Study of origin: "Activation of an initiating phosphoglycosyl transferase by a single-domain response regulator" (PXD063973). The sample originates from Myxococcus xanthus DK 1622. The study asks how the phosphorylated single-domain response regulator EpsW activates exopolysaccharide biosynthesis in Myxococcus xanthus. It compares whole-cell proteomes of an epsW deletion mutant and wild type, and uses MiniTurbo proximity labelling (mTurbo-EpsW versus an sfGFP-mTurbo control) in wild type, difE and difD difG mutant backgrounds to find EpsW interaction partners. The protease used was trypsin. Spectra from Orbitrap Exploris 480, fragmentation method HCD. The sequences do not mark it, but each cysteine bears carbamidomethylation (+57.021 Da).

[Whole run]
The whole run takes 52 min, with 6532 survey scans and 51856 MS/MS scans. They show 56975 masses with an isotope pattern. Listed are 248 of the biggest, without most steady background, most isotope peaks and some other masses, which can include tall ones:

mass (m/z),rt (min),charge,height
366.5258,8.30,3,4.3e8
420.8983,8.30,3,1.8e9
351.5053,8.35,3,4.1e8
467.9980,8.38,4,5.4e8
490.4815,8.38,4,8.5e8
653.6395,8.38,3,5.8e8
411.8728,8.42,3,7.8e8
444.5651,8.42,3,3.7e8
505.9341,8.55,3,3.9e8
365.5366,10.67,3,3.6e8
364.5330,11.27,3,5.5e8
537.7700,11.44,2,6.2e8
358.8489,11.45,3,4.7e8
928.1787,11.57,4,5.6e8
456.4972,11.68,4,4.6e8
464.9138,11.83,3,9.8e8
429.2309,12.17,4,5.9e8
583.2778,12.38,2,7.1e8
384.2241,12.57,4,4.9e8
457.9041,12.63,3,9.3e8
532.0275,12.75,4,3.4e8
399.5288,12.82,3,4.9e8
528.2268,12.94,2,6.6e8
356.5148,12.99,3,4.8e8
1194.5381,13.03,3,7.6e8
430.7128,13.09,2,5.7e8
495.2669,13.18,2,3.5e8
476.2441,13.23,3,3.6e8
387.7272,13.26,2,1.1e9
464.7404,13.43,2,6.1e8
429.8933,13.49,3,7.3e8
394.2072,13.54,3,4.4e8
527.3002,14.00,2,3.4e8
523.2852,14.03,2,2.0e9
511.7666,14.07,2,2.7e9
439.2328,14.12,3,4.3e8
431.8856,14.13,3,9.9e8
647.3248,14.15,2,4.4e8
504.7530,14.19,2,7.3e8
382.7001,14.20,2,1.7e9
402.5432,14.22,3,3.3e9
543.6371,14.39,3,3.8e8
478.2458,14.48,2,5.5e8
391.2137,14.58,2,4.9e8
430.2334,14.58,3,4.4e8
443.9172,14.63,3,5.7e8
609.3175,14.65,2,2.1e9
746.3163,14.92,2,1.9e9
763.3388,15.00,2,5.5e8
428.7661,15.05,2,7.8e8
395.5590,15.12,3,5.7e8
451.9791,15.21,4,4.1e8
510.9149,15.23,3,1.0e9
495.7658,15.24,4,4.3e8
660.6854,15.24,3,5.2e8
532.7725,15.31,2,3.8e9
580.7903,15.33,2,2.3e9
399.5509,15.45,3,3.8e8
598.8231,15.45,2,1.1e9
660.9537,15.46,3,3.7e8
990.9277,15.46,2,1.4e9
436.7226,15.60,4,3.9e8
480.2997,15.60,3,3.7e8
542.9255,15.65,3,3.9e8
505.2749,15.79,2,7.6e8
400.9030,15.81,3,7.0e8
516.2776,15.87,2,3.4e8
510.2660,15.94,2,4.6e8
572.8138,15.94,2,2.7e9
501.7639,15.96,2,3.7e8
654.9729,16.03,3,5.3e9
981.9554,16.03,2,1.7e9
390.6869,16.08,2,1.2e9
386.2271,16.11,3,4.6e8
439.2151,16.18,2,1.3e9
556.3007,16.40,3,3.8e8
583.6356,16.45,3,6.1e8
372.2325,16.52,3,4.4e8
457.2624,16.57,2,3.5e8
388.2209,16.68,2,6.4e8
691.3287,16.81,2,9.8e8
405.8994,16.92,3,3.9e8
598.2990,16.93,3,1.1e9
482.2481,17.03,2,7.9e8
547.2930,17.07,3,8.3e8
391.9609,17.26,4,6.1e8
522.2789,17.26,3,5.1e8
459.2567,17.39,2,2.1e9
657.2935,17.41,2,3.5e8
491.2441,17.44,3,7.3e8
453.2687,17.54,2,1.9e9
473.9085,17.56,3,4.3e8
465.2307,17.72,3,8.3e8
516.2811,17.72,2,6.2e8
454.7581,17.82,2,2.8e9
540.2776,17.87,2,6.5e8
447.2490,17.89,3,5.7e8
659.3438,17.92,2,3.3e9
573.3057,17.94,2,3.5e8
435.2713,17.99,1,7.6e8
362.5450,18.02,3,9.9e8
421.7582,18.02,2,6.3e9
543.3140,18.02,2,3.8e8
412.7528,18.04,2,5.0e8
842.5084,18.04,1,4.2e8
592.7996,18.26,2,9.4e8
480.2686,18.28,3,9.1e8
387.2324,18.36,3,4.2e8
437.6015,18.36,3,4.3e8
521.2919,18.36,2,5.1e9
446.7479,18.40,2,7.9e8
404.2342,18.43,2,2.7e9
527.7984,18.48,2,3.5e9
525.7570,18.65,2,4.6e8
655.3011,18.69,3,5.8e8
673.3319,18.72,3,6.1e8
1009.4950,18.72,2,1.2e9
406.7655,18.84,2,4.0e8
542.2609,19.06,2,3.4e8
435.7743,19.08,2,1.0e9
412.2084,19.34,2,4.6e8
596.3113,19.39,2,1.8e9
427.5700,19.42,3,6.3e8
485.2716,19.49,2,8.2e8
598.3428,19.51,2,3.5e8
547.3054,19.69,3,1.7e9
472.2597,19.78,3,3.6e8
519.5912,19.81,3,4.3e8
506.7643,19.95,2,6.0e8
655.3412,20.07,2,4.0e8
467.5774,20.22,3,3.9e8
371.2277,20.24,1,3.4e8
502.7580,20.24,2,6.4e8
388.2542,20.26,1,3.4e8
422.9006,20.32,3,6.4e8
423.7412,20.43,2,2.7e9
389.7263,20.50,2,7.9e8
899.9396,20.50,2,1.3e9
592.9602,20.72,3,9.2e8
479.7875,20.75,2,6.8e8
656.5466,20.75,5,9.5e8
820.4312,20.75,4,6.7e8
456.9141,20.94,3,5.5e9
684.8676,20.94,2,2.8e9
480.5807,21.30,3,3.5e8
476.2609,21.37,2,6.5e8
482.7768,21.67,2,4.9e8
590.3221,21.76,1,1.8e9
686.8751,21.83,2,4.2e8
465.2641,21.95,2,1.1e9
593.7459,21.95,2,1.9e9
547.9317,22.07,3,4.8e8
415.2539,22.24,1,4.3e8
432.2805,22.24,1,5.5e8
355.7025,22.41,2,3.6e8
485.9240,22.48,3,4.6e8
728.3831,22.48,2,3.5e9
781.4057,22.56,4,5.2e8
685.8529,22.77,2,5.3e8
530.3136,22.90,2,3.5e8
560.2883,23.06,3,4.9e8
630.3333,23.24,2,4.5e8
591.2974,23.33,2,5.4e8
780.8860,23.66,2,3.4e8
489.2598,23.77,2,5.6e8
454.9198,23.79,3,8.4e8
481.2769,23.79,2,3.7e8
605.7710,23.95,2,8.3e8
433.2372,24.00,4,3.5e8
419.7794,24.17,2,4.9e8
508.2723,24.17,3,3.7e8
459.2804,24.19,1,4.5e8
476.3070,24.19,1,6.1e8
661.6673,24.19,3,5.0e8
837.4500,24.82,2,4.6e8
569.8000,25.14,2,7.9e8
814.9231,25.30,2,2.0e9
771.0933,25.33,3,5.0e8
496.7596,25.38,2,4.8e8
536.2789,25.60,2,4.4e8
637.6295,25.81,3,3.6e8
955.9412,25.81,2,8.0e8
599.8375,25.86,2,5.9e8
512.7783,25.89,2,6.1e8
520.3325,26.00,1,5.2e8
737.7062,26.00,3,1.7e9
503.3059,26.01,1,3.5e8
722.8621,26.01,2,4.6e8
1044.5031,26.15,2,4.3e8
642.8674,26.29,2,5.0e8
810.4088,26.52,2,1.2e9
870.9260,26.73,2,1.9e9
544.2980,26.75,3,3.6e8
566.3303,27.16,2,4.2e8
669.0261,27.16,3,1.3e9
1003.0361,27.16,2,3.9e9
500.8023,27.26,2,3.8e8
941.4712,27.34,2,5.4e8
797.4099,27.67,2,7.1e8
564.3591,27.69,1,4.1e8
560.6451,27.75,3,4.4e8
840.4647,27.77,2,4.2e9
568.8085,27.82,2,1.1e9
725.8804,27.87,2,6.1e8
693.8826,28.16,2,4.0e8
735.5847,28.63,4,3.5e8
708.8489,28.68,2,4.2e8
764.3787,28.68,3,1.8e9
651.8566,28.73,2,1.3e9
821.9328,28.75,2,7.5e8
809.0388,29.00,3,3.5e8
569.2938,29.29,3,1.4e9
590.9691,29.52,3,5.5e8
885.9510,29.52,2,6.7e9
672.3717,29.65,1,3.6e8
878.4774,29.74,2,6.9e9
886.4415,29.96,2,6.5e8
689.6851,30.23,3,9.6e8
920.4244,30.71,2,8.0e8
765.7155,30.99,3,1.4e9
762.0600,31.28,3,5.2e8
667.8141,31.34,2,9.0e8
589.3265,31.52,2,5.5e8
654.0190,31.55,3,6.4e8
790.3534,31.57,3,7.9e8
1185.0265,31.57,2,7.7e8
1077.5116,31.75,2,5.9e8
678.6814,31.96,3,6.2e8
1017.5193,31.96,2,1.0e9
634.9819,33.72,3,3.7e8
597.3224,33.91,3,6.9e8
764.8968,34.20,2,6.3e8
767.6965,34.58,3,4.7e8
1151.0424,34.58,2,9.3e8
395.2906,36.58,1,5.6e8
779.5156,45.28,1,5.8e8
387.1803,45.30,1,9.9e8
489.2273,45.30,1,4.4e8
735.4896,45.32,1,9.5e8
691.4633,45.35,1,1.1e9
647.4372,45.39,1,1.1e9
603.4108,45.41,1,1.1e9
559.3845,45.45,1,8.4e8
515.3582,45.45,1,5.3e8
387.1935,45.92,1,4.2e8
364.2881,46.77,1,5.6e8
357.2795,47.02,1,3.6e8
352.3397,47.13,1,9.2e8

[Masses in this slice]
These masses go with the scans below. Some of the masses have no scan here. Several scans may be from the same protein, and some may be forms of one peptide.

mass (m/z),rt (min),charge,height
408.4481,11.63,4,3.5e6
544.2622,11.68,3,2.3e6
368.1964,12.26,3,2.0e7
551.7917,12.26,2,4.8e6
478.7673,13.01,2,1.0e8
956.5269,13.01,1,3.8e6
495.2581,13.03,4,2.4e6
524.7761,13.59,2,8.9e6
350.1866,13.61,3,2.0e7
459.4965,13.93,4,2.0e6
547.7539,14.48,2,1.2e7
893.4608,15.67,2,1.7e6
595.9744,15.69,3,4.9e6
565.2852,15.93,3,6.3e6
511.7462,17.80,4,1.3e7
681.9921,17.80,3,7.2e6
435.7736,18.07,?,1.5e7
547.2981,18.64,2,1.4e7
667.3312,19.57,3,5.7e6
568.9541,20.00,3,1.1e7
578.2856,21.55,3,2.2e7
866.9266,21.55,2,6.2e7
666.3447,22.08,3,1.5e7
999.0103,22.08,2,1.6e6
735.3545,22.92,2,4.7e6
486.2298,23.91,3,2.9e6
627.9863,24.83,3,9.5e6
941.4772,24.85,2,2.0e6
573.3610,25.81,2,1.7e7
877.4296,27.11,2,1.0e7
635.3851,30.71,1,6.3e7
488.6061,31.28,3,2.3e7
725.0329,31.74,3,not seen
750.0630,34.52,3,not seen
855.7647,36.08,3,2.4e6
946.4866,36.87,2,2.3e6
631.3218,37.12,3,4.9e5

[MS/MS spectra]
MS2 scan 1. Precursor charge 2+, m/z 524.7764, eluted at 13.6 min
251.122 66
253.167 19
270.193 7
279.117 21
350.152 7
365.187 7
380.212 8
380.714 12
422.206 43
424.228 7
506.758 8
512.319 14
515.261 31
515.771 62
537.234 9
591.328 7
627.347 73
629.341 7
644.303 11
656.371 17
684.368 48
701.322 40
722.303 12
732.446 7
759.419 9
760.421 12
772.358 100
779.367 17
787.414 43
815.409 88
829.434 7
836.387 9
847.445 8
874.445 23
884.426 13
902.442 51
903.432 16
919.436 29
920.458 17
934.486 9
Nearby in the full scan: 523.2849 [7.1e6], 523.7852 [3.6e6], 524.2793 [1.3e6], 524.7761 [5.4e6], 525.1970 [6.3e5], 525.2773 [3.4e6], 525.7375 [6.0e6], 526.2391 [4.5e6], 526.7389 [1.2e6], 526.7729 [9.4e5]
Candidates:
1. LRIEDGMSK: 99%
Source protein: DUF676 domain-containing protein (MXAN_2037, Q1DAQ6)
Explained peaks: 365.187: y3, 422.206: y4, 537.234: y5, 779.367: y7, 270.193: b2, 512.319: b4, 627.347: b5, 684.368: b6, 815.409: b7, 902.442: b8, 253.167: b2-NH3, 884.426: b8-H2O, 656.371: a6, 787.414: a7, 874.445: a8, 515.771: prec-H2O^2+
Probable co-eluting peptide: MFAGEGGPER, 2+, precursor 525.74. Ions: 279.117: b2, 350.152: b3, 515.261: y5, 644.303: y6, 701.322: y7, 772.358: y8

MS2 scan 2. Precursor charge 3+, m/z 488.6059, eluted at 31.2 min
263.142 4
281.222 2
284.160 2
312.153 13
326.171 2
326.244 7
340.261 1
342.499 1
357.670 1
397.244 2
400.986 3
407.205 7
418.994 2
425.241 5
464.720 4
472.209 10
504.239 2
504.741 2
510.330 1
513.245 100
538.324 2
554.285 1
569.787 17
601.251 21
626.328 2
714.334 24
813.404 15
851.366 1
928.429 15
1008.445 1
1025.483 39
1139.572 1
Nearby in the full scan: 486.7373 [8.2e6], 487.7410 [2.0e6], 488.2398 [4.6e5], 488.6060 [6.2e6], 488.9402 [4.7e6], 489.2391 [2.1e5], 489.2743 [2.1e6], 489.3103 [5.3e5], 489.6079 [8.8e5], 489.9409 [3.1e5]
Candidates:
1. VLLLPDVLECHR: 99%
Source protein: Transcriptional regulator, AsnC family (MXAN_0213, Q1DFS8)
Explained peaks: 472.209: y3, 601.251: y4, 714.334: y5, 357.670: y5^2+, 813.404: y6, 407.205: y6^2+, 928.429: y7, 464.720: y7^2+, 1025.483: y8, 513.245: y8^2+, 569.787: y9^2+, 626.328: y10^2+, 326.244: b3, 504.239: y8-H2O^2+, 312.153: internal-PDV, 326.171: internal-LPD, 340.261: internal-LLL, 425.241: internal-LPDV, 554.285: internal-PDVLE, 504.741: y8-H2O^2+ isotope

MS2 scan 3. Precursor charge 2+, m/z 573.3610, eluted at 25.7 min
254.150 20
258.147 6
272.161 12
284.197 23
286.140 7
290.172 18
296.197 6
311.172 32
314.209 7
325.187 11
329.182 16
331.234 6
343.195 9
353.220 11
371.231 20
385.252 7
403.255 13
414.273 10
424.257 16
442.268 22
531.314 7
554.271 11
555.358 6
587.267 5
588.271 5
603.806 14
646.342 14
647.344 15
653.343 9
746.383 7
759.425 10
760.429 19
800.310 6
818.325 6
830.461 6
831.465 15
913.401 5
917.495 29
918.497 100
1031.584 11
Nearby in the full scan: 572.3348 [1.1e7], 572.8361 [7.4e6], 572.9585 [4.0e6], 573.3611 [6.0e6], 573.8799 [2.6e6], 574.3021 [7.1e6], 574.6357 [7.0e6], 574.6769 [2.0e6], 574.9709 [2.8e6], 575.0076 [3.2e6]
Candidates: not identified
A peptide near this m/z would explain some peaks: LLSAIDAELAK, 2+, precursor 572.33. Ions: 314.209: b3, 331.234: y3, 531.314: y5, 646.342: y6, 759.425: y7, 830.461: y8, 917.495: y9

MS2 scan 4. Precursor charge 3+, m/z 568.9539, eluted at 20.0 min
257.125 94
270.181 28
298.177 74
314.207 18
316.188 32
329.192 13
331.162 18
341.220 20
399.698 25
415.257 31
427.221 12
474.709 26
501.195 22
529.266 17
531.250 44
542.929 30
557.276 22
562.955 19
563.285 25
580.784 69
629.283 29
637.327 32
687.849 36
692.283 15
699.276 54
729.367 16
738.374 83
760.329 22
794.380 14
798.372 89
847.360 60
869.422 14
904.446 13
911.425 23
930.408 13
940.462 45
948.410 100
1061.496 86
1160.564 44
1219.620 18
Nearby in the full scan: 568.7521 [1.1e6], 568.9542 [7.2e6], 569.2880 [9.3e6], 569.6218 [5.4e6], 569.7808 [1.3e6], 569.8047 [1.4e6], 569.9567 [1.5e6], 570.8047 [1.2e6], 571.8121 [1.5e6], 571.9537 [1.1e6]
Candidates:
1. TQTTIVLTSMKEDTH: 99%
Source protein: Transcriptional regulator, AsnC family (MXAN_0213, Q1DFS8)
Explained peaks: 257.125: y2, 501.195: y4, 629.283: y5, 760.329: y6, 847.360: y7, 948.410: y8, 474.709: y8^2+, 1061.496: y9, 531.250: y9^2+, 1160.564: y10, 580.784: y10^2+, 637.327: y11^2+, 687.849: y12^2+, 738.374: y13^2+, 331.162: b3, 930.408: y8-H2O, 729.367: y13-H2O^2+, 562.955: prec-H2O^3+, 298.177: internal-TTI-H2O, 314.207: internal-TIV, 316.188: internal-TTI, 415.257: internal-TTIV, 563.285: prec-H2O^3+ isotope

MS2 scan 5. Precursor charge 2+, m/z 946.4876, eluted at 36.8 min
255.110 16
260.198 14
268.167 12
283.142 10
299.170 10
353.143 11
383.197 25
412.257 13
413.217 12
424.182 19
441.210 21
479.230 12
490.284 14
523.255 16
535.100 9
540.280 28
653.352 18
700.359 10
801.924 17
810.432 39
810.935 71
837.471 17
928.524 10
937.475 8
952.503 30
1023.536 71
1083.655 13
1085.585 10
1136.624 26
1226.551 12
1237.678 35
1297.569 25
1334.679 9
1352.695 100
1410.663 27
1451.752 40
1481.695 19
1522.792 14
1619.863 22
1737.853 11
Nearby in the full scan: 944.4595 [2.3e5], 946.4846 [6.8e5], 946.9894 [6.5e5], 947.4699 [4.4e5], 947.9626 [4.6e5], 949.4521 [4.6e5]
Candidates:
1. GTNPAVDTLADALYTEIK: 50%
2. GTNPAVDTLADALYTELK: 50%
Source protein: DUF676 domain-containing protein (MXAN_2037, Q1DAQ6)
Explained peaks (best match): 260.198: y2, 490.284: y4, 653.352: y5, 837.471: y7, 952.503: y8, 1023.536: y9, 1136.624: y10, 1237.678: y11, 1352.695: y12, 1451.752: y13, 1522.792: y14, 1619.863: y15, 810.432: y15^2+, 441.210: b5, 540.280: b6, 1334.679: y12-H2O, 801.924: y15-NH3^2+, 255.110: b3-H2O, 353.143: b4-NH3, 424.182: b5-NH3, 523.255: b6-NH3, 413.217: a5, 937.475: prec-H2O^2+, 268.167: internal-PAV, 283.142: internal-NPA, 810.935: y15^2+ isotope

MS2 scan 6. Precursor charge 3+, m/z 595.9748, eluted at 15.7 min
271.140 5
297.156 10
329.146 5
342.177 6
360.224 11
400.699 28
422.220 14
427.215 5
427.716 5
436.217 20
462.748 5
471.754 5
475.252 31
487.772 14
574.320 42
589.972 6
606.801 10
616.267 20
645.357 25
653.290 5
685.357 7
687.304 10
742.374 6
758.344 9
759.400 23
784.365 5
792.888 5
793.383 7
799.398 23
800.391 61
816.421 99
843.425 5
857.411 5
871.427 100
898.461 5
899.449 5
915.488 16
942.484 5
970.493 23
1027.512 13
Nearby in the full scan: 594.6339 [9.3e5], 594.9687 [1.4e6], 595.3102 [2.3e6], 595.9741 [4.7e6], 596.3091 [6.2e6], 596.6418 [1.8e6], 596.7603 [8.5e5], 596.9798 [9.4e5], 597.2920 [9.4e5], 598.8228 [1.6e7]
Candidates:
1. AIDRTQDAVGNAVDNVK: 99%
Source protein: DUF676 domain-containing protein (MXAN_2037, Q1DAQ6)
Explained peaks: 360.224: y3, 475.252: y4, 574.320: y5, 645.357: y6, 759.400: y7, 816.421: y8, 915.488: y9, 685.357: b6, 800.391: b7, 400.699: b7^2+, 871.427: b8, 436.217: b8^2+, 970.493: b9, 1027.512: b10, 606.801: b12^2+, 742.374: y7-NH3, 799.398: y8-NH3, 898.461: y9-NH3, 792.888: y15-NH3^2+, 427.215: b8-H2O^2+, 589.972: prec-H2O^3+, 271.140: internal-VGN, 329.146: internal-VDN, 342.177: internal-AVGN, 427.716: b8-H2O^2+ isotope, 793.383: y15-NH3^2+ isotope

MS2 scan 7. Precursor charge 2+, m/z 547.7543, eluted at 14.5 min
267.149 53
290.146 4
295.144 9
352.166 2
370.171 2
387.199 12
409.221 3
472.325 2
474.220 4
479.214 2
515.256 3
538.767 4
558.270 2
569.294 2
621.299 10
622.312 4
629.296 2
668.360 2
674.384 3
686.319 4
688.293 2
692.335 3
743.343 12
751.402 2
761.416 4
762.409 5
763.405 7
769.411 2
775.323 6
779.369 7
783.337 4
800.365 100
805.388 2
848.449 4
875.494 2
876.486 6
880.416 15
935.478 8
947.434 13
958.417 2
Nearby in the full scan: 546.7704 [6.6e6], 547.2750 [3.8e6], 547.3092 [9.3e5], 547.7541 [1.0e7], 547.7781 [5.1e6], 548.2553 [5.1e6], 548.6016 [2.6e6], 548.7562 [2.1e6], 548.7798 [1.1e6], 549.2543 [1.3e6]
Candidates:
1. FFGGGNQPDR: 99%
Source protein: DUF676 domain-containing protein (MXAN_2037, Q1DAQ6)
Explained peaks: 290.146: y2, 387.199: y3, 515.256: y4, 629.296: y5, 686.319: y6, 743.343: y7, 800.365: y8, 947.434: y9, 474.220: y9^2+, 295.144: b2, 352.166: b3, 370.171: y3-NH3, 783.337: y8-NH3, 267.149: a2

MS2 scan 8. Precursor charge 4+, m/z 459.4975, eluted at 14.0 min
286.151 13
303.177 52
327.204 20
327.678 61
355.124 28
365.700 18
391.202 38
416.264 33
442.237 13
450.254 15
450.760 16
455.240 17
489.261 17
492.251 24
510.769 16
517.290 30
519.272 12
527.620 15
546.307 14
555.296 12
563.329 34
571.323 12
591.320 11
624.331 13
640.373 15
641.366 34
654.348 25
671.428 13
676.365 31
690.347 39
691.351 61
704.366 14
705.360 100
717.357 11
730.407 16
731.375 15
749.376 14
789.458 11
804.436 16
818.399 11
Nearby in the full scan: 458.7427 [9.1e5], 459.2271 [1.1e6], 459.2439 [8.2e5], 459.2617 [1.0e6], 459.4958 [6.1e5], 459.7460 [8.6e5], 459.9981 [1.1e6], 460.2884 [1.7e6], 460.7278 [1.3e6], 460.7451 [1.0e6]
Candidates: no peptide assigned
A peptide near this m/z would explain some peaks: LVNVTPM(ox)K, 2+, precursor 459.26. Ions: 327.204: b3, 391.202: y3, 492.251: y4, 591.320: y5, 705.360: y6

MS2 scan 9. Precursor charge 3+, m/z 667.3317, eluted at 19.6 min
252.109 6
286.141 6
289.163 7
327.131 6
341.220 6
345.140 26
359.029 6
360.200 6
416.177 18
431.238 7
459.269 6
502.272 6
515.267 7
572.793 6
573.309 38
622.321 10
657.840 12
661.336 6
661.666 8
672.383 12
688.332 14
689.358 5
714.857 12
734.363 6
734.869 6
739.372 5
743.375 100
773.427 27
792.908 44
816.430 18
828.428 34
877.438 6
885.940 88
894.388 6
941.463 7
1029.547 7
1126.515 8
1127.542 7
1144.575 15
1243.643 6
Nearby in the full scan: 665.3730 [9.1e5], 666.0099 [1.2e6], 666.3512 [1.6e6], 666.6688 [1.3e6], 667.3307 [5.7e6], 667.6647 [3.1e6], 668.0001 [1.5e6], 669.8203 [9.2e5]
Candidates:
1. TQDAVGNAVDNVKDAAAAGGR: 99%
Source protein: DUF676 domain-containing protein (MXAN_2037, Q1DAQ6)
Explained peaks: 289.163: y3, 360.200: y4, 431.238: y5, 502.272: y6, 573.309: y7, 688.332: y8, 816.430: y9, 1029.547: y11, 515.267: y11^2+, 1144.575: y12, 572.793: y12^2+, 1243.643: y13, 622.321: y13^2+, 657.840: y14^2+, 714.857: y15^2+, 743.375: y16^2+, 792.908: y17^2+, 828.428: y18^2+, 885.940: y19^2+, 345.140: b3, 416.177: b4, 1127.542: y12-NH3, 734.363: y16-H2O^2+, 734.869: y16-NH3^2+, 877.438: y19-NH3^2+, 941.463: y20-NH3^2+, 327.131: b3-H2O, 661.336: prec-H2O^3+, 661.666: prec-NH3^3+, 286.141: internal-DAV

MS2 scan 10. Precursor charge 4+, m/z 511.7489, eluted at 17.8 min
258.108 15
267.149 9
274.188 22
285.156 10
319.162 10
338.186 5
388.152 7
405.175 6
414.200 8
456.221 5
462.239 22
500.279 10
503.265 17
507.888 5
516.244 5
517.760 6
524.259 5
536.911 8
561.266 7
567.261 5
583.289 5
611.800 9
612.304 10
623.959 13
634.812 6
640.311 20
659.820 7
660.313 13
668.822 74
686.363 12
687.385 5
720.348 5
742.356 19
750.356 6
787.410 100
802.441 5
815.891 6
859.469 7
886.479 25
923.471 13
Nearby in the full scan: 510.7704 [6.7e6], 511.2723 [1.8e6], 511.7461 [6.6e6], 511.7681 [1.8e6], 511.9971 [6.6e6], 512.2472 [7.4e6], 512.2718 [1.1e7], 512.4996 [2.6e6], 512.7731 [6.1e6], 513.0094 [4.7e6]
Candidates:
1. GVQEFFGGGNQPDRVHDGK: 90%
Source protein: DUF676 domain-containing protein (MXAN_2037, Q1DAQ6)
Explained peaks: 319.162: y3, 456.221: y4, 923.471: y8, 462.239: y8^2+, 583.289: y10^2+, 611.800: y11^2+, 640.311: y12^2+, 668.822: y13^2+, 742.356: y14^2+, 815.891: y15^2+, 285.156: b3, 414.200: b4, 561.266: b5, 517.760: y9-NH3^2+, 659.820: y13-H2O^2+, 660.313: y13-NH3^2+, 258.108: internal-QE, 405.175: internal-QEF, 720.348: internal-PDRVHD, 612.304: y11^2+ isotope
Probable co-eluting peptide: HVTWPEVR, 2+, precursor 512.27. Ions: 274.188: y2, 500.279: y4, 524.259: b4, 686.363: y5, 750.356: b6, 787.410: y6, 886.479: y7

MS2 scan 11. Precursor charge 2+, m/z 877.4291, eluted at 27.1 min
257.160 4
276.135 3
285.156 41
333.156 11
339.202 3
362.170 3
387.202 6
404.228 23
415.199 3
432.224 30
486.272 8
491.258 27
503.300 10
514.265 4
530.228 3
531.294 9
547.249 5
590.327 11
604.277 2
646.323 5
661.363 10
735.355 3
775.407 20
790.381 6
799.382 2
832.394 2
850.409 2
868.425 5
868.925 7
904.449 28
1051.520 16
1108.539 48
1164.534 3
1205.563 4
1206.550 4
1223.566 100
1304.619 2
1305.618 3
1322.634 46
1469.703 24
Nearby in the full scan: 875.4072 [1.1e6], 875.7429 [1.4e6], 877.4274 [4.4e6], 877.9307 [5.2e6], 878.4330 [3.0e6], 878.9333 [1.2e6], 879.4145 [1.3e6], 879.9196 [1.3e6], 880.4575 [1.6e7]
Candidates:
1. VGQFVDGFENAVSGTAR: 99%
Source protein: DUF676 domain-containing protein (MXAN_2037, Q1DAQ6)
Explained peaks: 404.228: y4, 491.258: y5, 590.327: y6, 661.363: y7, 775.407: y8, 904.449: y9, 1051.520: y10, 1108.539: y11, 1223.566: y12, 1322.634: y13, 1469.703: y14, 735.355: y14^2+, 799.382: y15^2+, 285.156: b3, 432.224: b4, 531.294: b5, 646.323: b6, 850.409: b8, 1164.534: b11, 387.202: y4-NH3, 1205.563: y12-H2O, 1206.550: y12-NH3, 1304.619: y13-H2O, 1305.618: y13-NH3, 790.381: y15-H2O^2+, 415.199: b4-NH3, 514.265: b5-NH3, 832.394: b8-H2O, 257.160: a3, 503.300: a5, 868.425: prec-H2O^2+, 868.925: prec-NH3^2+, 276.135: internal-QF, 333.156: internal-GQF, 362.170: internal-FVD

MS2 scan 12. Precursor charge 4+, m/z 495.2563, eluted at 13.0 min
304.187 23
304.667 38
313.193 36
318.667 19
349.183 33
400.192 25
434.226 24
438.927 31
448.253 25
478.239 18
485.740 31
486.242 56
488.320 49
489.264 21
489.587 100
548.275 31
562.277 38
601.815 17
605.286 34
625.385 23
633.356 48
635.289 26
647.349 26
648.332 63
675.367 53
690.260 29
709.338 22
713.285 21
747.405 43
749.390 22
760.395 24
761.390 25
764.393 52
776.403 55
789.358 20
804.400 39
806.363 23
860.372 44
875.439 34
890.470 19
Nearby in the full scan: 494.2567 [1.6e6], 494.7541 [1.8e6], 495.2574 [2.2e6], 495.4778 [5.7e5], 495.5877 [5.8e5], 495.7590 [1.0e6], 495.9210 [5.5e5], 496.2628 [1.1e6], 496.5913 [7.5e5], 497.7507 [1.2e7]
Candidates:
1. AGRDVHLMAHSQGGLVSSR: 90%
Source protein: DUF676 domain-containing protein (MXAN_2037, Q1DAQ6)
Explained peaks: 349.183: y3, 448.253: y4, 675.367: y7, 890.470: y9, 400.192: b4, 318.667: b6^2+, 709.338: b14^2+

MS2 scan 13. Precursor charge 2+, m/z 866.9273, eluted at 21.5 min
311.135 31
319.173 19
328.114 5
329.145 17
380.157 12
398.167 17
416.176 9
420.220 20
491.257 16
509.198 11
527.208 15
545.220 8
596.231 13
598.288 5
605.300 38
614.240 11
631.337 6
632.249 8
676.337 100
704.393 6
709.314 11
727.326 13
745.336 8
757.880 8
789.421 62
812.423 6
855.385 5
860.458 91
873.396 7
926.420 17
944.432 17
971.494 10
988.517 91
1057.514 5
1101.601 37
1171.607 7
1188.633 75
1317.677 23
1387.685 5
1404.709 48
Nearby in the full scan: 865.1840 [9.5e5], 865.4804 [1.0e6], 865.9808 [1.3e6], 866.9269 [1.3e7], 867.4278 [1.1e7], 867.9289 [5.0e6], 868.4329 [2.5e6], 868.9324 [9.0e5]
Candidates:
1. EAQSESLQAIANATGSR: 99%
Source protein: DUF676 domain-containing protein (MXAN_2037, Q1DAQ6)
Explained peaks: 319.173: y3, 420.220: y4, 491.257: y5, 605.300: y6, 676.337: y7, 789.421: y8, 860.458: y9, 988.517: y10, 1101.601: y11, 1188.633: y12, 1317.677: y13, 1404.709: y14, 329.145: b3, 416.176: b4, 545.220: b5, 632.249: b6, 745.336: b7, 873.396: b8, 944.432: b9, 1057.514: b10, 971.494: y10-NH3, 1171.607: y12-NH3, 1387.685: y14-NH3, 757.880: y15-H2O^2+, 311.135: b3-H2O, 398.167: b4-H2O, 527.208: b5-H2O, 614.240: b6-H2O, 727.326: b7-H2O, 855.385: b8-H2O, 926.420: b9-H2O

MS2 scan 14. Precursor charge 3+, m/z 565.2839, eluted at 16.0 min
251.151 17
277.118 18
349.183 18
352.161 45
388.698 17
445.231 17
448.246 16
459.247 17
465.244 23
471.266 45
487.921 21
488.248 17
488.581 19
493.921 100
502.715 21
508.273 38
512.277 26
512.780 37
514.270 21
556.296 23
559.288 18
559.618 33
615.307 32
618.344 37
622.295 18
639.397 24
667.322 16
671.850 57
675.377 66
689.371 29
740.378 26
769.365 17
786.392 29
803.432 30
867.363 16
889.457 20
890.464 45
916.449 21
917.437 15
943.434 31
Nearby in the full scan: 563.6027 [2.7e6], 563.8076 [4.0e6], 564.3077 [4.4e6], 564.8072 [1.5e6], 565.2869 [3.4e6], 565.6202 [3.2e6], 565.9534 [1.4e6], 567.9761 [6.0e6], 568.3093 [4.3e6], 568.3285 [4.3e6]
Relative to scan 12, the neutral mass is about 284.17 Da lighter. The peaks in common include that scan's y3, y4, y7 and y9.
Candidates:
1. DVHLMAHSQGGLVSSR: 99%
Source protein: DUF676 domain-containing protein (MXAN_2037, Q1DAQ6)
Explained peaks: 349.183: y3, 448.246: y4, 675.377: y7, 803.432: y8, 890.464: y9, 514.270: y10^2+, 615.307: y12^2+, 671.850: y13^2+, 740.378: y14^2+, 493.921: y14^3+, 352.161: b3, 465.244: b4, 667.322: b6, 559.288: prec-H2O^3+, 559.618: prec-NH3^3+

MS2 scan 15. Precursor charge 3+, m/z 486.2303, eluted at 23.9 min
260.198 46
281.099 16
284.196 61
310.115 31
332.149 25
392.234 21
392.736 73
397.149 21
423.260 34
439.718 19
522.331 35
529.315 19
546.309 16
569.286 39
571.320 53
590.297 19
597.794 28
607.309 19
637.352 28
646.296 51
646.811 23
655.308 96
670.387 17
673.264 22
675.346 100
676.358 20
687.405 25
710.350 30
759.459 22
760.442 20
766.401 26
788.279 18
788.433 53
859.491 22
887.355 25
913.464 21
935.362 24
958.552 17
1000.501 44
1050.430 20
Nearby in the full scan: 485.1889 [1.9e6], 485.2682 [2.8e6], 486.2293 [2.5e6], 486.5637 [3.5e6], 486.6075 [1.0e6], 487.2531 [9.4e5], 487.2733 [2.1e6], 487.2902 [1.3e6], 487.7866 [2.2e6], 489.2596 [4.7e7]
Candidates:
1. FDGHSFEDVYLK: 99%
Source protein: DUF676 domain-containing protein (MXAN_2037, Q1DAQ6)
Explained peaks: 260.198: y2, 423.260: y3, 522.331: y4, 637.352: y5, 766.401: y6, 913.464: y7, 1000.501: y8, 569.286: y9^2+, 597.794: y10^2+, 655.308: y11^2+, 935.362: b8, 646.296: y11-H2O^2+, 310.115: internal-DGH, 397.149: internal-DGHS

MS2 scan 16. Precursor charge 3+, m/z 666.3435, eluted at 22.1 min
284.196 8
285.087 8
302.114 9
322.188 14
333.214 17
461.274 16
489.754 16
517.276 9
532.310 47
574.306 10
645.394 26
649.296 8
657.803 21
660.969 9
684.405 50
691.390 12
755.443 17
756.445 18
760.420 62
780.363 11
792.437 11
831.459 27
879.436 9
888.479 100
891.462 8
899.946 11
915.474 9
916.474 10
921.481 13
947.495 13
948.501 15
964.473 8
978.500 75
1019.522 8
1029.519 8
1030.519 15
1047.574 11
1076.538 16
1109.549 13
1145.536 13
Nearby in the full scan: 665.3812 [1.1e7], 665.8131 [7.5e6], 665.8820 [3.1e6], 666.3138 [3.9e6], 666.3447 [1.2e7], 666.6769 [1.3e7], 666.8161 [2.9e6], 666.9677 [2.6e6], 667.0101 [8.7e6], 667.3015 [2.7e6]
Candidates:
1. VVGIHNATEGMGADLAQSVK: 99%
Source protein: DUF676 domain-containing protein (MXAN_2037, Q1DAQ6)
Explained peaks: 333.214: y3, 461.274: y4, 532.310: y5, 645.394: y6, 760.420: y7, 831.459: y8, 888.479: y9, 1019.522: y10, 1076.538: y11, 899.946: y18^2+, 691.390: b7, 792.437: b8, 921.481: b9, 978.500: b10, 489.754: b10^2+, 1109.549: b11

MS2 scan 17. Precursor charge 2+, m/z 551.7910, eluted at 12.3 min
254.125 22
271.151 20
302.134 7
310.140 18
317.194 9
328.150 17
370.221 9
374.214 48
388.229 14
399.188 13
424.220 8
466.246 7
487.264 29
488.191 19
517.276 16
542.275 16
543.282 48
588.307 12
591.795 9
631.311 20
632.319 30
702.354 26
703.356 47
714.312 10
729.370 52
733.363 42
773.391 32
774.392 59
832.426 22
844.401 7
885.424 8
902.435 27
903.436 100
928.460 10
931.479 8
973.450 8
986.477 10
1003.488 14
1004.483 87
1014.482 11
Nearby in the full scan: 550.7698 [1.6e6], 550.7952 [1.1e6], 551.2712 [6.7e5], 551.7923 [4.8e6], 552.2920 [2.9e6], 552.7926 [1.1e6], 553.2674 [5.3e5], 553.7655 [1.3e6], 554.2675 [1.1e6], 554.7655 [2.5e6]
Candidates:
1. NRVPFDQAR: 95%
Source protein: DUF676 domain-containing protein (MXAN_2037, Q1DAQ6)
Explained peaks: 374.214: y3, 733.363: y6, 832.426: y7, 271.151: b2, 370.221: b3, 729.370: b6, 928.460: b8, 310.140: y5-NH3^2+, 254.125: b2-NH3, 543.282: prec-NH3^2+

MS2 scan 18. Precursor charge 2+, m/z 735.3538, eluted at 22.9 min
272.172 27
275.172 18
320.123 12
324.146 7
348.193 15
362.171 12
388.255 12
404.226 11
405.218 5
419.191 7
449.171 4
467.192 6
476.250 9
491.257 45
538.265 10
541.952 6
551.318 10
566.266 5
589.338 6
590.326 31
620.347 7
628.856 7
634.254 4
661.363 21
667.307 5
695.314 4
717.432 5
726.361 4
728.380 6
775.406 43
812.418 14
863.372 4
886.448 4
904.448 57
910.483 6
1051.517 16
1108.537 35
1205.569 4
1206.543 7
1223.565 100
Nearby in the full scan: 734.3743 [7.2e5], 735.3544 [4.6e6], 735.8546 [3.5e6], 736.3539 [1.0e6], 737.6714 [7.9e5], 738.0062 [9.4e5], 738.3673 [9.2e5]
Relative to scan 11, the neutral mass is about 284.15 Da lighter. The peaks in common include that scan's y5, y6, y7, y8, y9, y10, y11 and y12. Shifted by that mass: scan 11's b6 to 362.171 (b3 here), b8 to 566.266 (b5 here).
Candidates:
1. FVDGFENAVSGTAR: 99%
Source protein: DUF676 domain-containing protein (MXAN_2037, Q1DAQ6)
Explained peaks: 404.226: y4, 491.257: y5, 590.326: y6, 661.363: y7, 775.406: y8, 904.448: y9, 1051.517: y10, 1108.537: y11, 1223.565: y12, 362.171: b3, 419.191: b4, 566.266: b5, 1206.543: b12-H2O, 538.265: a5, 320.123: internal-DGF

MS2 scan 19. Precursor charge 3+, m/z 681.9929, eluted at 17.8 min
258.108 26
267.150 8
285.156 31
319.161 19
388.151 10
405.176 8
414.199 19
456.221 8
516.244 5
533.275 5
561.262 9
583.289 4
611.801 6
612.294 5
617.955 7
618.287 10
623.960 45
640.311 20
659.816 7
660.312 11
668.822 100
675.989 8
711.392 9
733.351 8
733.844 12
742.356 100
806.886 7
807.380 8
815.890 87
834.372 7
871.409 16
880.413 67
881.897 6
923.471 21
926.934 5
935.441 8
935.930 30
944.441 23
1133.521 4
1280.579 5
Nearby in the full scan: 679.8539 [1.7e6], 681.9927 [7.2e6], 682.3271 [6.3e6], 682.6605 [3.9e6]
Same neutral mass as scan 10, at another charge and at about the same time. The peaks in common include scan 10's y4, y8, y10^2+, y11^2+, y12^2+, y13^2+, y14^2+ and y15^2+.
Candidates:
1. GVQEFFGGGNQPDRVHDGK: 99%
Source protein: DUF676 domain-containing protein (MXAN_2037, Q1DAQ6)
Explained peaks: 319.161: y3, 456.221: y4, 711.392: y6, 923.471: y8, 583.289: y10^2+, 611.801: y11^2+, 640.311: y12^2+, 668.822: y13^2+, 742.356: y14^2+, 815.890: y15^2+, 880.413: y16^2+, 944.441: y17^2+, 285.156: b3, 414.199: b4, 561.262: b5, 659.816: y13-H2O^2+, 660.312: y13-NH3^2+, 733.351: y14-H2O^2+, 733.844: y14-NH3^2+, 806.886: y15-H2O^2+, 807.380: y15-NH3^2+, 871.409: y16-H2O^2+, 935.441: y17-H2O^2+, 935.930: y17-NH3^2+, 533.275: a5, 675.989: prec-H2O^3+, 258.108: internal-QE, 405.176: internal-QEF

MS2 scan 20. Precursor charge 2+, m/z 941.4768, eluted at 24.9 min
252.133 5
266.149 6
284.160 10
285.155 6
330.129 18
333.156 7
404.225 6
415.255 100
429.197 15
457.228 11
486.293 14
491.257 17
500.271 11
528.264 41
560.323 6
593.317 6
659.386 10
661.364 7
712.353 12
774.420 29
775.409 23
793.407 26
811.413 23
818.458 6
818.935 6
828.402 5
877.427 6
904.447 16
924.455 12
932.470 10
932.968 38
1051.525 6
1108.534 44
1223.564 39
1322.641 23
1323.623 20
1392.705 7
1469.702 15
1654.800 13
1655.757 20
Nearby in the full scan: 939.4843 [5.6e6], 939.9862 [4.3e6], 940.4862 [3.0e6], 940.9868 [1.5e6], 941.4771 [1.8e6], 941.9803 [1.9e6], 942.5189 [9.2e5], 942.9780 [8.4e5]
Relative to scan 11, this peptide measures about 128.10 Da heavier. The peaks in common include that scan's y7, y8, y9, y10, y11, y12, y13 and y14. Shifted by that mass: that scan's b4 to 560.323 (b5 here), b5 to 659.386 (b6 here), b6 to 774.420 (b7 here).
Candidates:
1. KVGQFVDGFENAVSGTAR: 99%
Source protein: DUF676 domain-containing protein (MXAN_2037, Q1DAQ6)
Explained peaks: 404.225: y4, 491.257: y5, 661.364: y7, 775.409: y8, 904.447: y9, 1051.525: y10, 1108.534: y11, 1223.564: y12, 1322.641: y13, 1469.702: y14, 1654.800: y16, 877.427: y17^2+, 560.323: b5, 659.386: b6, 774.420: b7, 932.470: prec-H2O^2+, 932.968: prec-NH3^2+, 285.155: internal-VGQ, 333.156: internal-GQF

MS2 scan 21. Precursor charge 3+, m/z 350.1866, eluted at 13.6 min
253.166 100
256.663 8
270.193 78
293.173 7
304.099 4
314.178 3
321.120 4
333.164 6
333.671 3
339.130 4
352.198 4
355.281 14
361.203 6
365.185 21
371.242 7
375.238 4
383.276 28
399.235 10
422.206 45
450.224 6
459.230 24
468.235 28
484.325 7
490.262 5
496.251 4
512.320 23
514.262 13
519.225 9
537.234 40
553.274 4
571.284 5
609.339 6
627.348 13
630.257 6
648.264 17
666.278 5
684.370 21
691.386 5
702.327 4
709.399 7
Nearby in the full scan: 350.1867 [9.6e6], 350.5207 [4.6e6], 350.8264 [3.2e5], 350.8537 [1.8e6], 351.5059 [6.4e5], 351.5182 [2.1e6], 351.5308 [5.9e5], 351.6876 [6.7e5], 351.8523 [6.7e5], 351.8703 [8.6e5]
Same neutral mass as scan 1, in a different charge state and at about the same time. The peaks in common include that scan's b2, b4, b5, b6, y3, y4 and y5.
Candidates:
1. LRIEDGMSK: 99%
Source protein: DUF676 domain-containing protein (MXAN_2037, Q1DAQ6)
Explained peaks: 365.185: y3, 422.206: y4, 537.234: y5, 666.278: y6, 468.235: y8^2+, 270.193: b2, 383.276: b3, 512.320: b4, 256.663: b4^2+, 627.348: b5, 314.178: b5^2+, 684.370: b6, 519.225: y5-H2O, 648.264: y6-H2O, 459.230: y8-H2O^2+, 253.166: b2-NH3, 609.339: b5-H2O, 355.281: a3, 484.325: a4, 304.099: internal-DGM, 399.235: internal-RIE, 514.262: internal-RIED

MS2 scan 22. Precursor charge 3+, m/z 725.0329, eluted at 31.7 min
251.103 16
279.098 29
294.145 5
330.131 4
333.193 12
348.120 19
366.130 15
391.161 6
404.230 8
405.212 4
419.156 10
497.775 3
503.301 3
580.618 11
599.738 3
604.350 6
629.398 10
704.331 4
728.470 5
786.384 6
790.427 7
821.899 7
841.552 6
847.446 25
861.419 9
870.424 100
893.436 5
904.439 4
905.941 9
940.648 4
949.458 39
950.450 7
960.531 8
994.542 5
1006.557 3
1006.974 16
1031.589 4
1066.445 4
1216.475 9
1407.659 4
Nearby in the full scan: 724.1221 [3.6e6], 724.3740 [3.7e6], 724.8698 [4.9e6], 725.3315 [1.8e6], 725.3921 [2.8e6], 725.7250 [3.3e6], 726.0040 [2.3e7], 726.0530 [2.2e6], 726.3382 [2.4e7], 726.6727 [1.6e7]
Candidates: not identified

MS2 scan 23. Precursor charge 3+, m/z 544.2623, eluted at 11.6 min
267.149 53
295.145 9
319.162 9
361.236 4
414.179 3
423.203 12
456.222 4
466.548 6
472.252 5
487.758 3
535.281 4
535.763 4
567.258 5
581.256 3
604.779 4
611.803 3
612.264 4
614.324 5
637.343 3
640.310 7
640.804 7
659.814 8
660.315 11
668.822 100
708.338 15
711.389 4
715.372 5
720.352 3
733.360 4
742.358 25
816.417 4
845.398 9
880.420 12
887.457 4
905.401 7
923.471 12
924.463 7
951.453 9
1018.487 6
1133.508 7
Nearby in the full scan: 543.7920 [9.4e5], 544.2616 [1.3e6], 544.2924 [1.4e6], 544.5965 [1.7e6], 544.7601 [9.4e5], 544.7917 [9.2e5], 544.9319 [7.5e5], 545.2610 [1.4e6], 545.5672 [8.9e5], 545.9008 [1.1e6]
Relative to scan 19, the neutral mass is about 413.19 Da lighter. The peaks in common include that scan's y3, y4, y6, y8, y11^2+, y12^2+, y13^2+ and y14^2+.
Candidates:
1. FFGGGNQPDRVHDGK: 99%
Source protein: DUF676 domain-containing protein (MXAN_2037, Q1DAQ6)
Explained peaks: 319.162: y3, 456.222: y4, 711.389: y6, 923.471: y8, 611.803: y11^2+, 640.310: y12^2+, 668.822: y13^2+, 742.358: y14^2+, 295.145: b2, 659.814: y13-H2O^2+, 660.315: y13-NH3^2+, 267.149: a2

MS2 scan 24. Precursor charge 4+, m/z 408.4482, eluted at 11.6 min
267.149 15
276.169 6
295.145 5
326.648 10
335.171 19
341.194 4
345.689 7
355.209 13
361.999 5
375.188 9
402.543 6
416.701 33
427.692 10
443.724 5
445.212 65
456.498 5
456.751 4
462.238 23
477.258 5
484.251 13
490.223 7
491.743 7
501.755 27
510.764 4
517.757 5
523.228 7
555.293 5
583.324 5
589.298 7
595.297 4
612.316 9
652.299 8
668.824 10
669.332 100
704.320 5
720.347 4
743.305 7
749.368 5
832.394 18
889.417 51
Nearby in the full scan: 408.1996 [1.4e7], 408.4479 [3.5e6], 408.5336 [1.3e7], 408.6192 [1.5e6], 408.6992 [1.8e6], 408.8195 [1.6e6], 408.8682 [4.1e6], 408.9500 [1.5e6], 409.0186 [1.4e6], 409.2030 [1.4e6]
Candidates:
1. FFGGGNQPDRVHDGK: 40%
Source protein: DUF676 domain-containing protein (MXAN_2037, Q1DAQ6), if the peptide is right
Explained peaks: 555.293: y5, 462.238: y8^2+, 668.824: y13^2+, 295.145: b2, 517.757: y9-NH3^2+, 267.149: a2

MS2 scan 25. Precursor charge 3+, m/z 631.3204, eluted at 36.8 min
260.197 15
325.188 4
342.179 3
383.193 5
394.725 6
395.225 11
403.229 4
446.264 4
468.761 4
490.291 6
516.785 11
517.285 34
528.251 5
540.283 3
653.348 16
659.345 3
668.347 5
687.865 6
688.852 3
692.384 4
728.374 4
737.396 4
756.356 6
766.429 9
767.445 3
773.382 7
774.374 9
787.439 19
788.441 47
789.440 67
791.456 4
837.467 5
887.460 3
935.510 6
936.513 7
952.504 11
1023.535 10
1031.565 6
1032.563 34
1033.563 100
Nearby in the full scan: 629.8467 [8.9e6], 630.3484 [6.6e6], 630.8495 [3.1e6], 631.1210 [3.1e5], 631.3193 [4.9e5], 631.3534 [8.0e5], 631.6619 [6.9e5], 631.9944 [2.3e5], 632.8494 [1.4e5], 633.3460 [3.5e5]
Candidates:
1. GTNPAVDTLADALYTEIK: 70%
2. GTNPAVDTLADALYTELK: 15%
Source protein: DUF676 domain-containing protein (MXAN_2037, Q1DAQ6)
Explained peaks (best match): 260.197: y2, 490.291: y4, 653.348: y5, 766.429: y6, 837.467: y7, 952.504: y8, 1023.535: y9, 540.283: b6, 756.356: b8, 668.347: y12-NH3^2+

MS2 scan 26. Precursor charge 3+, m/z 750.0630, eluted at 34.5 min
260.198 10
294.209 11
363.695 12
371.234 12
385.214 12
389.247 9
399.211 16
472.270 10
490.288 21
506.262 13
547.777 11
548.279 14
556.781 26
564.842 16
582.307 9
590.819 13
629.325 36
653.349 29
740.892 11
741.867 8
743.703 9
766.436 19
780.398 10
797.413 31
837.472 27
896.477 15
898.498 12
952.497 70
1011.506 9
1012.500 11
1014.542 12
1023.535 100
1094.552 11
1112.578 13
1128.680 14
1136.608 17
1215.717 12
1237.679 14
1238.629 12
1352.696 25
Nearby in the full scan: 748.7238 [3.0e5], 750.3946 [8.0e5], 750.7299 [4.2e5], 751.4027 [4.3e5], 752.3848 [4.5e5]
Candidates:
1. LDKGTNPAVDTLADALYTEIK: 50%
2. LDKGTNPAVDTLADALYTELK: 50%
Source protein: DUF676 domain-containing protein (MXAN_2037, Q1DAQ6)
Explained peaks (best match): 260.198: y2, 389.247: y3, 490.288: y4, 653.349: y5, 766.436: y6, 837.472: y7, 952.497: y8, 1023.535: y9, 1136.608: y10, 1237.679: y11, 1352.696: y12, 629.325: b6, 363.695: b7^2+, 797.413: b8, 399.211: b8^2+, 896.477: b9, 1011.506: b10, 506.262: b10^2+, 1112.578: b11, 556.781: b11^2+, 741.867: b15^2+, 371.234: y3-H2O, 472.270: y4-H2O, 780.398: b8-NH3, 1094.552: b11-H2O, 547.777: b11-H2O^2+, 548.279: b11-NH3^2+

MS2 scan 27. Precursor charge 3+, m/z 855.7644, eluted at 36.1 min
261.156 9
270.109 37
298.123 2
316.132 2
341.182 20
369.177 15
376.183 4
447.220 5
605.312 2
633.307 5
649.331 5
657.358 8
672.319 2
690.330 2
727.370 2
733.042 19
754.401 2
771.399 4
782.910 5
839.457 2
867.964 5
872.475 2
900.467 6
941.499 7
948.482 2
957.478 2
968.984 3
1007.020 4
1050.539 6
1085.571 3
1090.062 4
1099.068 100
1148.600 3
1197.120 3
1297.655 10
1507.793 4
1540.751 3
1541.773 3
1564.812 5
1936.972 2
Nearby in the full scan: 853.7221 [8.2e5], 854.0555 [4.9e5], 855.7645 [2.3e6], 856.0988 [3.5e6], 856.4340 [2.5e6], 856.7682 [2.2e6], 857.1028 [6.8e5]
Candidates:
1. GDPVPSMFGLGPIPDKWNPIADGGK: 99%
Source protein: DUF676 domain-containing protein (MXAN_2037, Q1DAQ6)
Explained peaks: 261.156: y3, 376.183: y4, 447.220: y5, 657.358: y7, 771.399: y8, 957.478: y9, 1085.571: y10, 1297.655: y12, 649.331: y12^2+, 1507.793: y14, 754.401: y14^2+, 1564.812: y15, 782.910: y15^2+, 839.457: y16^2+, 867.964: y17^2+, 941.499: y18^2+, 1007.020: y19^2+, 1050.539: y20^2+, 1099.068: y21^2+, 1148.600: y22^2+, 1197.120: y23^2+, 270.109: b3, 369.177: b4, 1090.062: y21-H2O^2+, 341.182: a4, 298.123: internal-PSM-H2O, 316.132: internal-PSM, 633.307: internal-PSMFGL

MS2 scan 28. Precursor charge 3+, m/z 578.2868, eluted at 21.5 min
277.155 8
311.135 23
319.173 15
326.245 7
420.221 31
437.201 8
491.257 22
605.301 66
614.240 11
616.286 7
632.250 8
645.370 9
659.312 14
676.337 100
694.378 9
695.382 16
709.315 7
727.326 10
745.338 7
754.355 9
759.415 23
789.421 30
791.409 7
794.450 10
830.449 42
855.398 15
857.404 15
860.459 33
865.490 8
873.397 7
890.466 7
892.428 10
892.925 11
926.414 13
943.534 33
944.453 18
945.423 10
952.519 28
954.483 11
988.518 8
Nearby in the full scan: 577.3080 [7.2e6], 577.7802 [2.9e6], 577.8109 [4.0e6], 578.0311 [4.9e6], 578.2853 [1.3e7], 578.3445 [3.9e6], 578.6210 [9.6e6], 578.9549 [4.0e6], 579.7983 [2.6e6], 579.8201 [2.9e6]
The same neutral mass as scan 13, at another charge and at about the same time. Recurring here: scan 13's y3, y4, y5, y6, y7, y8, y9 and y10.
Candidates:
1. EAQSESLQAIANATGSR: 99%
Source protein: DUF676 domain-containing protein (MXAN_2037, Q1DAQ6)
Explained peaks: 319.173: y3, 420.221: y4, 491.257: y5, 605.301: y6, 676.337: y7, 789.421: y8, 860.459: y9, 988.518: y10, 632.250: b6, 745.338: b7, 873.397: b8, 659.312: y7-NH3, 311.135: b3-H2O, 614.240: b6-H2O, 727.326: b7-H2O, 926.414: b9-H2O
Probable co-eluting peptide: VLIANSNLVGR, 2+, precursor 578.34. Ions: 326.245: b3, 645.370: y6, 759.415: y7, 830.449: y8, 943.534: y9

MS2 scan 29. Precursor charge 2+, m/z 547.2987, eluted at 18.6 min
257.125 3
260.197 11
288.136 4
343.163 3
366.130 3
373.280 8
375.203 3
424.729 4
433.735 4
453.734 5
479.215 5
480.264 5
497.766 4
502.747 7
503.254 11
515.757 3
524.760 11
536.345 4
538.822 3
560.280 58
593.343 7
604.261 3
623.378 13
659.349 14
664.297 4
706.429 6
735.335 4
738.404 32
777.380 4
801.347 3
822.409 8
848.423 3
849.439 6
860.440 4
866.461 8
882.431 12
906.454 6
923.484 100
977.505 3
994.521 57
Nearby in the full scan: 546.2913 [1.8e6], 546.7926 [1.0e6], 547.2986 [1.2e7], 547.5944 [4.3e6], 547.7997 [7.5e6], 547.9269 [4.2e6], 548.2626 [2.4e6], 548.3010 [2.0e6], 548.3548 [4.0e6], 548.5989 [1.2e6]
Candidates:
1. VAGQDSYLLK: 99%
Source protein: Transcriptional regulator, AsnC family (MXAN_0213, Q1DFS8)
Explained peaks: 260.197: y2, 373.280: y3, 536.345: y4, 623.378: y5, 738.404: y6, 866.461: y7, 433.735: y7^2+, 923.484: y8, 994.521: y9, 497.766: y9^2+, 849.439: y7-NH3, 424.729: y7-H2O^2+, 906.454: y8-NH3, 453.734: y8-NH3^2+, 257.125: internal-AGQ, 366.130: internal-DSY, 479.215: internal-DSYL

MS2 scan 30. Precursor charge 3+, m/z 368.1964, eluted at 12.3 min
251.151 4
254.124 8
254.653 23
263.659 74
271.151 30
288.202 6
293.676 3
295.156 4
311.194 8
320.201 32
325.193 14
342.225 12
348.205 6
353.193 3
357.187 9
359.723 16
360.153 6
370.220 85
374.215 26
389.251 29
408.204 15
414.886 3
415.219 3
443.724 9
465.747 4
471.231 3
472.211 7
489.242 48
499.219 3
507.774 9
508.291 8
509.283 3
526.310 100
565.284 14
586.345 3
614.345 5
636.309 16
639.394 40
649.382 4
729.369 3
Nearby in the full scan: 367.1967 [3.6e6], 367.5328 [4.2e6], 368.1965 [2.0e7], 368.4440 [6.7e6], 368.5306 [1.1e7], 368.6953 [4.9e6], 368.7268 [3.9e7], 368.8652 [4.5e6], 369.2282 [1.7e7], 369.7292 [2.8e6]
The same neutral mass as scan 17, at another charge and at about the same time. Recurring here: scan 17's b2, b3, b6 and y3.
Candidates:
1. NRVPFDQAR: 99%
Source protein: DUF676 domain-containing protein (MXAN_2037, Q1DAQ6)
Explained peaks: 374.215: y3, 489.242: y4, 636.309: y5, 271.151: b2, 370.220: b3, 614.345: b5, 729.369: b6, 357.187: y3-NH3, 471.231: y4-H2O, 472.211: y4-NH3, 408.204: y7-NH3^2+, 254.124: b2-NH3, 353.193: b3-NH3, 342.225: a3, 586.345: a5, 360.153: internal-PFD

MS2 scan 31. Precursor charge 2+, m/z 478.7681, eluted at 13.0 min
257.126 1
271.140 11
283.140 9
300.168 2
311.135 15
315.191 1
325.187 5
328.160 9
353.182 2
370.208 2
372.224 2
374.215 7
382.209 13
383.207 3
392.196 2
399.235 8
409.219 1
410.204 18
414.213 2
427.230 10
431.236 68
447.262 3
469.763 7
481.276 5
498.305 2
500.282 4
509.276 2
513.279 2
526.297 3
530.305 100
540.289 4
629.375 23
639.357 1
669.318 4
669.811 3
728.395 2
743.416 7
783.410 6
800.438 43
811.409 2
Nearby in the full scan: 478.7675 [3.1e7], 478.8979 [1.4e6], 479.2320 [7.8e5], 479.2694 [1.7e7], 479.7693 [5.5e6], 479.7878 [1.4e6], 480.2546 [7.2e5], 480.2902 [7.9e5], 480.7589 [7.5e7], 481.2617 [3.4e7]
Candidates:
1. GVGNVVGGAAR: 99%
Source protein: DUF676 domain-containing protein (MXAN_2037, Q1DAQ6)
Explained peaks: 374.215: y4, 431.236: y5, 530.305: y6, 629.375: y7, 315.191: y7^2+, 743.416: y8, 800.438: y9, 328.160: b4, 427.230: b5, 526.297: b6, 300.168: y3-NH3, 414.213: y5-NH3, 513.279: y6-NH3, 783.410: y9-NH3, 311.135: b4-NH3, 409.219: b5-H2O, 410.204: b5-NH3, 509.276: b6-NH3, 399.235: a5, 498.305: a6, 469.763: prec-H2O^2+, 257.126: internal-GGAA, 271.140: internal-VGN, 370.208: internal-VGNV

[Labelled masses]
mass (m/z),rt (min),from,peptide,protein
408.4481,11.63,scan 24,FFGGGNQPDRVHDGK (only a guess),"DUF676 domain-containing protein (Q1DAQ6), if the peptide is right"
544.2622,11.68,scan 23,FFGGGNQPDRVHDGK,DUF676 domain-containing protein (Q1DAQ6)
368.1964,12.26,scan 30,NRVPFDQAR,DUF676 domain-containing protein (Q1DAQ6)
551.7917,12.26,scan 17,NRVPFDQAR,DUF676 domain-containing protein (Q1DAQ6)
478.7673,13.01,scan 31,GVGNVVGGAAR,DUF676 domain-containing protein (Q1DAQ6)
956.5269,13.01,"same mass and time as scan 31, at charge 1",GVGNVVGGAAR,DUF676 domain-containing protein (Q1DAQ6)
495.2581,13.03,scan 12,AGRDVHLMAHSQGGLVSSR,DUF676 domain-containing protein (Q1DAQ6)
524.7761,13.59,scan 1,LRIEDGMSK,DUF676 domain-containing protein (Q1DAQ6)
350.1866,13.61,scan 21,LRIEDGMSK,DUF676 domain-containing protein (Q1DAQ6)
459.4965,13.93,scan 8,unassigned,-
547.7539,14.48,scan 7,FFGGGNQPDR,DUF676 domain-containing protein (Q1DAQ6)
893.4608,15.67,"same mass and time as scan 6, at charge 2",AIDRTQDAVGNAVDNVK,DUF676 domain-containing protein (Q1DAQ6)
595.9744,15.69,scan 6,AIDRTQDAVGNAVDNVK,DUF676 domain-containing protein (Q1DAQ6)
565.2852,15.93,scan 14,DVHLMAHSQGGLVSSR,DUF676 domain-containing protein (Q1DAQ6)
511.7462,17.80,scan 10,GVQEFFGGGNQPDRVHDGK,DUF676 domain-containing protein (Q1DAQ6)
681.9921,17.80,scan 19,GVQEFFGGGNQPDRVHDGK,DUF676 domain-containing protein (Q1DAQ6)
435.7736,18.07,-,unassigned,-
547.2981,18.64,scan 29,VAGQDSYLLK,"Transcriptional regulator, AsnC family (Q1DFS8)"
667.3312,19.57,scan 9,TQDAVGNAVDNVKDAAAAGGR,DUF676 domain-containing protein (Q1DAQ6)
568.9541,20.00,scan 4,TQTTIVLTSMKEDTH,"Transcriptional regulator, AsnC family (Q1DFS8)"
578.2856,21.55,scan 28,EAQSESLQAIANATGSR,DUF676 domain-containing protein (Q1DAQ6)
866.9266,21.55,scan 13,EAQSESLQAIANATGSR,DUF676 domain-containing protein (Q1DAQ6)
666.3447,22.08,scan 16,VVGIHNATEGMGADLAQSVK,DUF676 domain-containing protein (Q1DAQ6)
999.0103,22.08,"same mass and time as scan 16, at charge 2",VVGIHNATEGMGADLAQSVK,DUF676 domain-containing protein (Q1DAQ6)
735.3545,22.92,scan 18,FVDGFENAVSGTAR,DUF676 domain-containing protein (Q1DAQ6)
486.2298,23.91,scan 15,FDGHSFEDVYLK,DUF676 domain-containing protein (Q1DAQ6)
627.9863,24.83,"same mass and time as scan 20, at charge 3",KVGQFVDGFENAVSGTAR,DUF676 domain-containing protein (Q1DAQ6)
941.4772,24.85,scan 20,KVGQFVDGFENAVSGTAR,DUF676 domain-containing protein (Q1DAQ6)
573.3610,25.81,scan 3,unassigned,-
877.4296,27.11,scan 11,VGQFVDGFENAVSGTAR,DUF676 domain-containing protein (Q1DAQ6)
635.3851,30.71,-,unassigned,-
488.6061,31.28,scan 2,VLLLPDVLECHR,"Transcriptional regulator, AsnC family (Q1DFS8)"
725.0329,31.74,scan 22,unassigned,-
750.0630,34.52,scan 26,LDKGTNPAVDTLADALYTEIK (I or L uncertain),DUF676 domain-containing protein (Q1DAQ6)
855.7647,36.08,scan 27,GDPVPSMFGLGPIPDKWNPIADGGK,DUF676 domain-containing protein (Q1DAQ6)
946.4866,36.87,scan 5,GTNPAVDTLADALYTEIK (I or L uncertain),DUF676 domain-containing protein (Q1DAQ6)
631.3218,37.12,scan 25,GTNPAVDTLADALYTEIK (I or L uncertain),DUF676 domain-containing protein (Q1DAQ6)

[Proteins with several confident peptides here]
- Scans 1, 5, 6, 7, 9, 10, 11, 12, 13, 14, 15, 16, 17, 18, 19, 20, 21, 23, 25, 26, 27, 28, 30 and 31: 19 peptides of DUF676 domain-containing protein (MXAN_2037, Q1DAQ6). These scans cover residues 21-93, 137-173, 176-215, 224-232, 267-291 and 306-326 of its 332 residues. Scan 24 may belong here too.
- Scans 2, 4 and 29: 3 peptides of Transcriptional regulator, AsnC family (MXAN_0213, Q1DFS8). These scans cover residues 86-107 and 133-147 of its 158 residues.